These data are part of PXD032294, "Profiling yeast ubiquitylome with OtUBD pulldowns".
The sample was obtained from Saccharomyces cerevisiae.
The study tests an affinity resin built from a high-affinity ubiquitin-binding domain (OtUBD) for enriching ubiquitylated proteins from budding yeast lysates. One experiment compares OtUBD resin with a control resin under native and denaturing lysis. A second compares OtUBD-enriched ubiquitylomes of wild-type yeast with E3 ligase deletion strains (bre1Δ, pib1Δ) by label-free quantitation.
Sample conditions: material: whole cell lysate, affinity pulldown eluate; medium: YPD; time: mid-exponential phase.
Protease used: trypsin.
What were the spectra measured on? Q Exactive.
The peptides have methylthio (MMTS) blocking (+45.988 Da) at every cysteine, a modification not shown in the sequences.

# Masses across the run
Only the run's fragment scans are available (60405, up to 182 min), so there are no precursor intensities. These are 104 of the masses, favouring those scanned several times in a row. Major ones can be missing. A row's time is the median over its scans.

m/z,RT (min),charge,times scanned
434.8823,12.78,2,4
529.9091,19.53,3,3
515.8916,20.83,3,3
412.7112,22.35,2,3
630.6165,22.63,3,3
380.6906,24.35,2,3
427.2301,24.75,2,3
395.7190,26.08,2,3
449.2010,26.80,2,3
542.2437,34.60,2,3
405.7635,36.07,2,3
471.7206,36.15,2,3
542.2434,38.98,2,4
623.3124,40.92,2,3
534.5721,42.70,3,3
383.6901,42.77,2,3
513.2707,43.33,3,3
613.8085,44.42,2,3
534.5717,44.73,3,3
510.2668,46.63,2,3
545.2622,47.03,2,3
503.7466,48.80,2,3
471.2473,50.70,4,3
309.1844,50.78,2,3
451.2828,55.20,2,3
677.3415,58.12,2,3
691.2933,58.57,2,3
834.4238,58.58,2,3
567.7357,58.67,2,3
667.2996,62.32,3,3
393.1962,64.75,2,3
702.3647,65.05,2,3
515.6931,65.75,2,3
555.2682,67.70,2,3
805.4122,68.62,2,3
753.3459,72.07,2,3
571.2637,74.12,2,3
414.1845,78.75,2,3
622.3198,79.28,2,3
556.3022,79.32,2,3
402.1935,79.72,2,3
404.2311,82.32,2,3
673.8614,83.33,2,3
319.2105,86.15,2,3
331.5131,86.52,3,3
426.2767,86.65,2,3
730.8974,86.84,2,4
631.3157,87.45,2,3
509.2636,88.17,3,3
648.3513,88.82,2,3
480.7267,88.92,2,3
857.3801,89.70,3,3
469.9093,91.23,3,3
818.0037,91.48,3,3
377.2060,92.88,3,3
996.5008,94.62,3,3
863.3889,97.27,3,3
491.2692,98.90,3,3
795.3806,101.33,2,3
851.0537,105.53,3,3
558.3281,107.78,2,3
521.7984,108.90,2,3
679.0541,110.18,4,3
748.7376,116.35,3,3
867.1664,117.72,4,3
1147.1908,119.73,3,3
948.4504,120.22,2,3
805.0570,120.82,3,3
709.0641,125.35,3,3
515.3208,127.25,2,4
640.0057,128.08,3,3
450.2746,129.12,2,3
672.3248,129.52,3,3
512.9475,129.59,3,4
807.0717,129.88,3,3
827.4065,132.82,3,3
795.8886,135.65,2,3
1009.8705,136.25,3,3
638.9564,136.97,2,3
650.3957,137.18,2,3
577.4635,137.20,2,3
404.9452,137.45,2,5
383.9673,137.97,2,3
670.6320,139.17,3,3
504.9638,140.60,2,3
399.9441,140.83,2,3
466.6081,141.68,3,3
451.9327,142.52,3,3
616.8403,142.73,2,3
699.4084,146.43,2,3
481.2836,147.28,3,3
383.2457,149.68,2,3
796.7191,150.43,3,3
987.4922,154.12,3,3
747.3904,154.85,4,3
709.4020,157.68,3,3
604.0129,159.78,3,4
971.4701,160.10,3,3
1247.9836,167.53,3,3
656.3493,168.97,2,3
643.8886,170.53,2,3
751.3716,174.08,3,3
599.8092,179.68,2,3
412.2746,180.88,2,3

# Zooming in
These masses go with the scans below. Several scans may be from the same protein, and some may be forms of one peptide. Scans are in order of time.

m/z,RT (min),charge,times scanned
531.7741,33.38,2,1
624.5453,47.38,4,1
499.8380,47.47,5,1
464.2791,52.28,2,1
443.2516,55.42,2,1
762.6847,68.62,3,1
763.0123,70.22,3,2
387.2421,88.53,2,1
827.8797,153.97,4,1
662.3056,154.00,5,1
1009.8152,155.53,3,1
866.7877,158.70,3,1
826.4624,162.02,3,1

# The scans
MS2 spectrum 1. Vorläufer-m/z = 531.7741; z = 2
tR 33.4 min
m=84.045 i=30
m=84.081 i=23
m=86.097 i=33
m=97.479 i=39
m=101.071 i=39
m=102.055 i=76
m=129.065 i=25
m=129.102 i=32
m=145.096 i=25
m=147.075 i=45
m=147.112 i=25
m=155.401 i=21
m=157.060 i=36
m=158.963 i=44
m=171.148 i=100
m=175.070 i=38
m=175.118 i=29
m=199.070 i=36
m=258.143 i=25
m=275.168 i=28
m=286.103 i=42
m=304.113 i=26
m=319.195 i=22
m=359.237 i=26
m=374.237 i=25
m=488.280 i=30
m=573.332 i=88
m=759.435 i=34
Peak labels:
y1 +K: 147.112
y2 +Q: 275.168
y3 +V: 374.237
y5 +AQ: 573.332
y7 +SV: 759.435
b2 +SS: 175.070
b3 +E: 304.113
y1-H2O: 129.102
y2-NH3: 258.143
b2-H2O: 157.060
b3-H2O: 286.103
a2: 147.075
E-H2O immonium: 84.045
K-NH3 immonium: 84.081
Q immonium: 101.071
E immonium: 102.055
Ranking:
  SSESVAQVQK: 0.99
Source protein: Mitochondrial MYO2 receptor-related protein 1 (MMR1, Q06324)

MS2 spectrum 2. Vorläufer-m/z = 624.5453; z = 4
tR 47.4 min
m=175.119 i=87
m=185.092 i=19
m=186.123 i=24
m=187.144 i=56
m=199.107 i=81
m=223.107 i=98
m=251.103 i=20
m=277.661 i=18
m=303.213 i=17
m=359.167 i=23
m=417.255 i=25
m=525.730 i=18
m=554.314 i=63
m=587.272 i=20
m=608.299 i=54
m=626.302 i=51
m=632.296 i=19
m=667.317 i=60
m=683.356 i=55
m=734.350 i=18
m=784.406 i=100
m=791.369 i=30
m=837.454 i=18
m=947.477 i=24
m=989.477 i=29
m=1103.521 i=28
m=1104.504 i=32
Peak labels:
y1 +R: 175.119
y2 +K: 303.213
y3 +N: 417.255
y4 +H: 554.314
y4(2+): 277.661
y5 +E: 683.356
y6 +T: 784.406
y7 +Y: 947.477
y12(2+): 667.317
b2 +TP: 199.107
internal-PS: 185.092
internal-SY-CO: 223.107
internal-SY: 251.103
Ranking:
  TPSYSTSSHTIASGGNYTEHNKR: 0.90
Source protein: Vacuolar zinc transporter COT1 (COT1, P32798)

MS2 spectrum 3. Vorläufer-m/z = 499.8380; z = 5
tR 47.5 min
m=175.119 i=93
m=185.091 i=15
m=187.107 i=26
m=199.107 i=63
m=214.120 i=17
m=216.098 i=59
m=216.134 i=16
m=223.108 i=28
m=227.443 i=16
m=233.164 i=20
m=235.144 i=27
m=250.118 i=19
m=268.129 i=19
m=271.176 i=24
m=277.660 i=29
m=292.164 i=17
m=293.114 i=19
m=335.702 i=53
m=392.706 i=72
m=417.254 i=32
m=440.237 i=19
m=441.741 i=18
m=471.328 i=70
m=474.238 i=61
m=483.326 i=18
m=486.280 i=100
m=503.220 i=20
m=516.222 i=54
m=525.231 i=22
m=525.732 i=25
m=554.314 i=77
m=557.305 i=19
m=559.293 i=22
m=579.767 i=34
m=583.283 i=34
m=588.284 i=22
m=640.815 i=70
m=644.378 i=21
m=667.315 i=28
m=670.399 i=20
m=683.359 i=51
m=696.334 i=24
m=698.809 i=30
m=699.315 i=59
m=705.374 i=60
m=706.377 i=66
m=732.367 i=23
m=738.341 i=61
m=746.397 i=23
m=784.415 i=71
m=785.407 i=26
The same neutral mass as scan 2, at another charge and at about the same time. Recurring here: that scan's b2, y1, y3, y4, y4(2+), y5, y6 and y12(2+).
Peak labels:
y1 +R: 175.119
y3 +NK: 417.254
y4 +H: 554.314
y4(2+): 277.660
y5 +E: 683.359
y6 +T: 784.415
y6(2+): 392.706
y7(2+) +Y: 474.238
y10(2+) +GGN: 588.284
y12(2+) +AS: 667.315
b2 +TP: 199.107
b10(2+): 525.231
y10-NH3(2+): 579.767
b3-H2O: 268.129
b10-H2O(2+): 516.222
internal-ASG: 216.098
b10(2+) 13C: 525.732
Ranking:
  TPSYSTSSHTIASGGNYTEHNKR: 0.90
Source protein: Vacuolar zinc transporter COT1 (COT1, P32798)

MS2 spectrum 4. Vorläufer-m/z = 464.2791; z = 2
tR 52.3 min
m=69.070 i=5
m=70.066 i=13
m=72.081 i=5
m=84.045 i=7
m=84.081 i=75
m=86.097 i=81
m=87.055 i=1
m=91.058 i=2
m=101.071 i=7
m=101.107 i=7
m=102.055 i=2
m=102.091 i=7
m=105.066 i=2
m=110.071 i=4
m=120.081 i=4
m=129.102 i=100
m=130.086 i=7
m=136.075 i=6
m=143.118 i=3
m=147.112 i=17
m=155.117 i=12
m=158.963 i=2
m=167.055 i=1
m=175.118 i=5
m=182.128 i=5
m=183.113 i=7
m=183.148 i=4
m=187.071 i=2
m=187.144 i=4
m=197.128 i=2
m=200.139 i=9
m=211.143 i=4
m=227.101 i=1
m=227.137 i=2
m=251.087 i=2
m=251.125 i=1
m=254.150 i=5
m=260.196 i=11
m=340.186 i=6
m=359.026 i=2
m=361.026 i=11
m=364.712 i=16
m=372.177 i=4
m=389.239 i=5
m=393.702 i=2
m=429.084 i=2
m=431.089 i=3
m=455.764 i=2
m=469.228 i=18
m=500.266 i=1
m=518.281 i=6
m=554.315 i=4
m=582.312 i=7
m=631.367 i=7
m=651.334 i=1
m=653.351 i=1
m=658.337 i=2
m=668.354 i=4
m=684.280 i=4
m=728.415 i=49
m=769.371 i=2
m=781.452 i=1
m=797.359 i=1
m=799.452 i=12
Peak labels:
y1 +K: 147.112
y2 +L: 260.196
y3 +E: 389.239
y4 +E: 518.281
y5 +L: 631.367
y6 +P: 728.415
y6(2+): 364.712
y7 +A: 799.452
b2 +KA: 200.139
b6: 668.354
b7 +L: 781.452
y1-H2O: 129.102
y1-NH3: 130.086
y4-H2O: 500.266
b2-H2O: 182.128
b2-NH3: 183.113
b4-NH3(2+): 197.128
b6-NH3: 651.334
a1: 101.107
precursor-NH3(2+): 455.764
internal-PL-CO: 183.148
internal-PL: 211.143
internal-PLE: 340.186
internal-LEE: 372.177
internal-PLEE: 469.228
internal-PLEEL: 582.312
P immonium: 70.066
E-H2O immonium: 84.045
K-NH3 immonium: 84.081
L/I immonium: 86.097
E immonium: 102.055
Ranking:
  KAPLEELK: 0.99
Source protein: ER-derived vesicles protein ERV41 (ERV41, Q04651)

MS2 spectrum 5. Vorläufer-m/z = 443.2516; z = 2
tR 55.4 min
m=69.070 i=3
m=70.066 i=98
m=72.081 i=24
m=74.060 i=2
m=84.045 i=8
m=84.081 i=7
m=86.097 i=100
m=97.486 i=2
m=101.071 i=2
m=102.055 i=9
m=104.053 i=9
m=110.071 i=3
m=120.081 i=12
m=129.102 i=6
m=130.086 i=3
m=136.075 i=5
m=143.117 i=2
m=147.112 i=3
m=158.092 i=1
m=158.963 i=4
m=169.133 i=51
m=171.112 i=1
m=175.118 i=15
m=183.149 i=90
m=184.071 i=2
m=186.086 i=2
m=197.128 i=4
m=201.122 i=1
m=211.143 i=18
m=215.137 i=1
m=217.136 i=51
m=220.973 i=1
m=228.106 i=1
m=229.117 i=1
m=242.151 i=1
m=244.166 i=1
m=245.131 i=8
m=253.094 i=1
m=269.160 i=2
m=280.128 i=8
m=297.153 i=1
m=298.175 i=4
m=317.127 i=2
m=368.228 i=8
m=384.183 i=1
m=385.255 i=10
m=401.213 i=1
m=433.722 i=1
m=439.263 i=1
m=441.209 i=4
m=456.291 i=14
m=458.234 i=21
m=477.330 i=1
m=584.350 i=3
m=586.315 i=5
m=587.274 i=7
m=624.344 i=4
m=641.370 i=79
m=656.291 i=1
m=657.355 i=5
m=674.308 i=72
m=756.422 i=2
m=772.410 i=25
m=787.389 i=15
Peak labels:
y1 +R: 175.118
y3 +PI: 385.255
y4 +A: 456.291
y5 +Q: 584.350
y6 +G: 641.370
y7 +M: 772.410
b2 +IM: 245.131
y1-NH3: 158.092
y3-NH3: 368.228
y4-NH3: 439.263
y6-NH3: 624.344
a2: 217.136
internal-PI-CO: 183.149
internal-GQ: 186.086
internal-PI: 211.143
internal-QAP: 297.153
internal-MGQ: 317.127
P immonium: 70.066
Q-NH3 immonium: 84.045
L/I immonium: 86.097
Q immonium: 101.071
M immonium: 104.053
Ranking:
  IMGQAPIR: 0.99
Source protein: Protein RCR2 (RCR2, Q03446)

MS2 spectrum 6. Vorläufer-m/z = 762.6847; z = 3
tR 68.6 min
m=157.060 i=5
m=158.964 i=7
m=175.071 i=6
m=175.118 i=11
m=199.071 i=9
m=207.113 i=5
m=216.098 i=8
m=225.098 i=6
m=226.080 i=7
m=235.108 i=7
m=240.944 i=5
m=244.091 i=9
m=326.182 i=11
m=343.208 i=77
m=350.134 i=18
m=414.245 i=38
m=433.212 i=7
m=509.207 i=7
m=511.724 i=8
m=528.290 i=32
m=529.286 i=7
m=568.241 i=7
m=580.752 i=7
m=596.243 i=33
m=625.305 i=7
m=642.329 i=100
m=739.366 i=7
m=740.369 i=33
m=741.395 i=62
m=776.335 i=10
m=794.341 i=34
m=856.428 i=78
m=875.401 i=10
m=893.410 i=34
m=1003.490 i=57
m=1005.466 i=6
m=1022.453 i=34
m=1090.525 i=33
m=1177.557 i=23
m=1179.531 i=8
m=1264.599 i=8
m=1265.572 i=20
Peak labels:
y1 +R: 175.118
y3 +PA: 343.208
y4 +A: 414.245
y5 +N: 528.290
y6 +N: 642.329
y7 +V: 741.395
y8 +D: 856.428
y9 +F: 1003.490
y10 +S: 1090.525
y11 +S: 1177.557
y12 +S: 1264.599
b2 +NE: 244.091
b4 +QH: 509.207
b5 +S: 596.243
b7 +PT: 794.341
b8 +V: 893.410
b9 +E: 1022.453
b9(2+): 511.724
y3-NH3: 326.182
y6-NH3: 625.305
b2-H2O: 226.080
b7-H2O: 776.335
b8-H2O: 875.401
a2: 216.098
internal-SS-H2O: 157.060
internal-SS: 175.071
internal-SF-CO: 207.113
internal-HS: 225.098
internal-SF: 235.108
internal-SFD: 350.134
Ranking:
  NEQHSPTVESSSFDVNNAPAR: 0.99
Source protein: Protein RCR2 (RCR2, Q03446)

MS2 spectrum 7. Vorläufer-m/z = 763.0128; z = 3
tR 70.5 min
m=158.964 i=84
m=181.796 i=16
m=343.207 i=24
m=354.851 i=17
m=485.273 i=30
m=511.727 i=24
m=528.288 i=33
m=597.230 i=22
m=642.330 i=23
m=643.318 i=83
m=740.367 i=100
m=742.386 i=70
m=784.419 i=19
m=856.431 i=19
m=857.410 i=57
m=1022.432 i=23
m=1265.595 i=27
Compared with scan 6, this peptide measures about 0.98 Da heavier. Recurring here: scan 6's b9(2+), y3 and y5. Shifted by that mass: scan 6's y6 to 643.318, y7 to 742.386, y8 to 857.410, y12 to 1265.595.
Peak labels:
y3 +PAR: 343.207
y5 +NA: 528.288
y6 +N(+0.98): 643.318
y7 +V: 742.386
y8 +D: 857.410
y12: 1265.595
b9(2+): 511.727
Ranking:
  NEQHSPTVESSSFDVN(+0.98)NAPAR: 0.85
  anything else: 0.15
Source protein: Protein RCR2 (RCR2, Q03446)

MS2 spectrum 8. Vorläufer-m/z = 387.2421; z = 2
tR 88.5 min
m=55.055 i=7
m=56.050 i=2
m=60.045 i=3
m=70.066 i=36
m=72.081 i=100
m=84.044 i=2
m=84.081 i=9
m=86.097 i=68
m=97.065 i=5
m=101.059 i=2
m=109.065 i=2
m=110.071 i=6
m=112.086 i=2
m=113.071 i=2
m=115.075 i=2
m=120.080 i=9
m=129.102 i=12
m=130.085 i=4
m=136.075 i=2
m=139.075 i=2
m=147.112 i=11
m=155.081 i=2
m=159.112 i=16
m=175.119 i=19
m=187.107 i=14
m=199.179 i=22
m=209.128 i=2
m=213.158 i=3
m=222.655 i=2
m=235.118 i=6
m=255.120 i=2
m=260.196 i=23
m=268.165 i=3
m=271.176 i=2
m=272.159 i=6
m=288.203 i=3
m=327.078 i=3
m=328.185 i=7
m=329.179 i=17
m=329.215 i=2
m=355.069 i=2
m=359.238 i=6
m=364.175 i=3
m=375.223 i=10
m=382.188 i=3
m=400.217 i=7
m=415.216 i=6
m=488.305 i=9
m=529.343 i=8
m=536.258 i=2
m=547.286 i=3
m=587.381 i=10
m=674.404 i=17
Peak labels:
y1 +K: 147.112
y2 +L: 260.196
y3 +D: 375.223
y4 +L: 488.305
y6 +SV: 674.404
b2 +VS: 187.107
y1-H2O: 129.102
y1-NH3: 130.085
b3-H2O: 268.165
a2: 159.112
internal-VL: 213.158
internal-VLD: 328.185
internal-SVLD: 415.216
S immonium: 60.045
V immonium: 72.081
K-NH3 immonium: 84.081
L/I immonium: 86.097
Ranking:
  VSVLDLK: 0.99
Source protein: Mitochondrial MYO2 receptor-related protein 1 (MMR1, Q06324)

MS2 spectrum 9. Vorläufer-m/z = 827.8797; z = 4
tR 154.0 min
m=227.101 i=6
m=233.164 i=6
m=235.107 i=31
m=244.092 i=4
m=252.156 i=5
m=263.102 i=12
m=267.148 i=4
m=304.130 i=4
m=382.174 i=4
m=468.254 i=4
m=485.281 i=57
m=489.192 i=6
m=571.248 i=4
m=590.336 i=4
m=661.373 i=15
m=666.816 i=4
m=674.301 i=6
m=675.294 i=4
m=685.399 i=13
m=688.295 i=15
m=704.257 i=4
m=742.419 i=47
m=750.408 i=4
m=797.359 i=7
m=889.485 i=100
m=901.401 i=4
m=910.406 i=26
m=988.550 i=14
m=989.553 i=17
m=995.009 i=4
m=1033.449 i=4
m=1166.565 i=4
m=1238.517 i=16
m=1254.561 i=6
Peak labels:
y4: 485.281
y6 +SI: 685.399
y7 +G: 742.419
y8 +F: 889.485
y9 +V: 988.550
y14(2+): 797.359
y16(2+) +PE: 910.406
b2 +SF: 235.107
b3 +F: 382.174
b11: 1238.517
b12(2+) +H: 688.295
y4-NH3: 468.254
y16-H2O(2+): 901.401
internal-PE: 227.101
internal-FD: 263.102
internal-PEFN(+0.98): 489.192
internal-PNKAHL: 661.373
y9 13C: 989.553
Ranking:
  SFFDESDPNKAHLPEFN(+0.98)GCHVFGSIPVNR selected as M+1: 0.90
Source protein: ER-derived vesicles protein ERV41 (ERV41, Q04651)

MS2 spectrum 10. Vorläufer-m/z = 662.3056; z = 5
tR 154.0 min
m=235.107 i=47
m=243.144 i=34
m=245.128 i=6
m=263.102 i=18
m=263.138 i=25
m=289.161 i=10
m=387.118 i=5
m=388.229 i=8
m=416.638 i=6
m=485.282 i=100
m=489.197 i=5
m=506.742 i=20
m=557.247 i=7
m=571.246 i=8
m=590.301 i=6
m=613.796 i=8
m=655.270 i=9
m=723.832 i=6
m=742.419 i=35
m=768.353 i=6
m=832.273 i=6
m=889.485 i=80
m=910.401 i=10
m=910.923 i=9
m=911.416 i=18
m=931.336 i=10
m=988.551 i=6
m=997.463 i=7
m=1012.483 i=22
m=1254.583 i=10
Peak labels:
y2 +NR: 289.161
y3 +V: 388.229
y4 +P: 485.282
y4(2+): 243.144
y7 +GSI: 742.419
y8 +F: 889.485
y9 +V: 988.551
y13(2+): 723.832
b2 +SF: 235.107
internal-FD: 263.102
internal-PEFN(+0.98): 489.197
Ranking:
  SFFDESDPNKAHLPEFN(+0.98)GCHVFGSIPVNR: 0.85
  anything else: 0.15
Source protein: ER-derived vesicles protein ERV41 (ERV41, Q04651)

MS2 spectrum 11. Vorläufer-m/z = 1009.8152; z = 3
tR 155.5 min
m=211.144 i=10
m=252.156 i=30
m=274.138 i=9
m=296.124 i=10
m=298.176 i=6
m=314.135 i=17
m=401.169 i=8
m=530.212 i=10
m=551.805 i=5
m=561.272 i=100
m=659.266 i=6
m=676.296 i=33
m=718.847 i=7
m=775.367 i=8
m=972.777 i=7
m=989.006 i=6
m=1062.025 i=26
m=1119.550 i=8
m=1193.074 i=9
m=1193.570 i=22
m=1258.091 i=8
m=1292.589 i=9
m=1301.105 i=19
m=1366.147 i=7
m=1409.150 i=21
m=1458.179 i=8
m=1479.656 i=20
Peak labels:
y5: 561.272
y6 +N(+0.98): 676.296
y7 +V: 775.367
y13: 1479.656
y18(2+): 1062.025
y19(2+) +D: 1119.550
y20(2+) +F: 1193.074
y22(2+) +SE: 1301.105
y24(2+) +SE: 1409.150
b2 +IP: 211.144
b3 +S: 298.176
y6-NH3: 659.266
y22-NH3(2+): 1292.589
internal-PSE-H2O: 296.124
internal-PSE: 314.135
internal-PSES: 401.169
internal-PSESE: 530.212
y20(2+) 13C: 1193.570
Ranking:
  IPSESEFDFNLLRPTMNNFVN(+0.98)GQSNR: 0.90
Source protein: Protein RCR2 (RCR2, Q03446)

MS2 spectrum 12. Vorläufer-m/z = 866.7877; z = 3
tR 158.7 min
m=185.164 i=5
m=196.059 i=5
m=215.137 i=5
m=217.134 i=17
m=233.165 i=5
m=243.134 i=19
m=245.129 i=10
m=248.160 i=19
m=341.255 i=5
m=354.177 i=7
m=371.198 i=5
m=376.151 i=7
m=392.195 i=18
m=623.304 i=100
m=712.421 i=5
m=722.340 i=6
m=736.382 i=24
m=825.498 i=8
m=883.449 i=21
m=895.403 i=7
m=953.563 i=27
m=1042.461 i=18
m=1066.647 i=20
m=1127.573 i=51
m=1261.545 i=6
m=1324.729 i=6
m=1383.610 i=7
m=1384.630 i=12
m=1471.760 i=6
Peak labels:
y2 +TK: 248.160
y5 +PYD: 623.304
y6 +I: 736.382
y7 +F: 883.449
y9 +PF: 1127.573
b3 +KLV: 341.255
b6 +LEE: 712.421
b7 +L: 825.498
b8 +Q: 953.563
b9 +L: 1066.647
b11 +EE: 1324.729
b12 +M(+15.99): 1471.760
internal-LE-CO: 215.137
internal-PF-CO: 217.134
internal-LE: 243.134
internal-PF: 245.129
internal-PYD: 376.151
internal-PFF: 392.195
Ranking:
  KLVLEELQLEEM(+15.99)PFFIPYDTK: 0.99
Source protein: ER-derived vesicles protein ERV41 (ERV41, Q04651)

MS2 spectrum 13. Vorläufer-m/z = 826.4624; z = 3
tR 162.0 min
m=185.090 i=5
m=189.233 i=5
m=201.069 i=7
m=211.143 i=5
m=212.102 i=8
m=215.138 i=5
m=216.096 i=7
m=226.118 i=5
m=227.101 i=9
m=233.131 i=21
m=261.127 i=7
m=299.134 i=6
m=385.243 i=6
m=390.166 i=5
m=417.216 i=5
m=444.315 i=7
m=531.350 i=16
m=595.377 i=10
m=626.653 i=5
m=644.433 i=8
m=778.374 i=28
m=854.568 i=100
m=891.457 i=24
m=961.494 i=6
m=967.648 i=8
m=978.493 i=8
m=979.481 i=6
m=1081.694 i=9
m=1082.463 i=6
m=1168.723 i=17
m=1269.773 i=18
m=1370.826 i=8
Peak labels:
y4: 444.315
y5 +S: 531.350
y6 +L: 644.433
y8 +PL: 854.568
y9 +L: 967.648
y10 +N: 1081.694
y11 +S: 1168.723
y12 +T: 1269.773
y13 +T: 1370.826
b2 +M(+15.99)L: 261.127
b6: 778.374
b7 +L: 891.457
b8 +S: 978.493
a2: 233.131
internal-LP: 211.143
internal-SQ: 216.096
internal-PE: 227.101
internal-LLSA: 385.243
internal-PEY: 390.166
internal-PLLSAL: 595.377
Ranking:
  M(+15.99)LKPEYLSQTTSNLPLLSALLK selected as M+1: 0.99
Source protein: Mitochondrial MYO2 receptor-related protein 1 (MMR1, Q06324)

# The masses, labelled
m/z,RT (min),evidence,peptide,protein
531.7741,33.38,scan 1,SSESVAQVQK,MMR1
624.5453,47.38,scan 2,TPSYSTSSHTIASGGNYTEHNKR,COT1
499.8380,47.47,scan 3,TPSYSTSSHTIASGGNYTEHNKR,COT1
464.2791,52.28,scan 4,KAPLEELK,ERV41
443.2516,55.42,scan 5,IMGQAPIR,RCR2
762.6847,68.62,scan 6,NEQHSPTVESSSFDVNNAPAR,RCR2
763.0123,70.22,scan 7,NEQHSPTVESSSFDVN(+0.98)NAPAR,RCR2
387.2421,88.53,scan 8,VSVLDLK,MMR1
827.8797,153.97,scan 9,SFFDESDPNKAHLPEFN(+0.98)GCHVFGSIPVNR selected as M+1,ERV41
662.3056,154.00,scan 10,SFFDESDPNKAHLPEFN(+0.98)GCHVFGSIPVNR,ERV41
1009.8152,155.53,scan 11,IPSESEFDFNLLRPTMNNFVN(+0.98)GQSNR,RCR2
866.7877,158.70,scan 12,KLVLEELQLEEM(+15.99)PFFIPYDTK,ERV41
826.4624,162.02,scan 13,M(+15.99)LKPEYLSQTTSNLPLLSALLK selected as M+1,MMR1

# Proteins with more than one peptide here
- Scans 1, 8 and 13: 3 peptides of Mitochondrial MYO2 receptor-related protein 1 (MMR1, Q06324). These scans cover residues 96-117, 154-163 and 413-419 of its 491 residues.
- Scans 4, 9, 10 and 12: 3 peptides of ER-derived vesicles protein ERV41 (ERV41, Q04651). These scans cover residues 92-112, 144-172 and 191-198 of its 352 residues.
- Scans 5, 6, 7 and 11: 3 peptides of Protein RCR2 (RCR2, Q03446). These scans cover residues 67-74 and 159-205 of its 210 residues.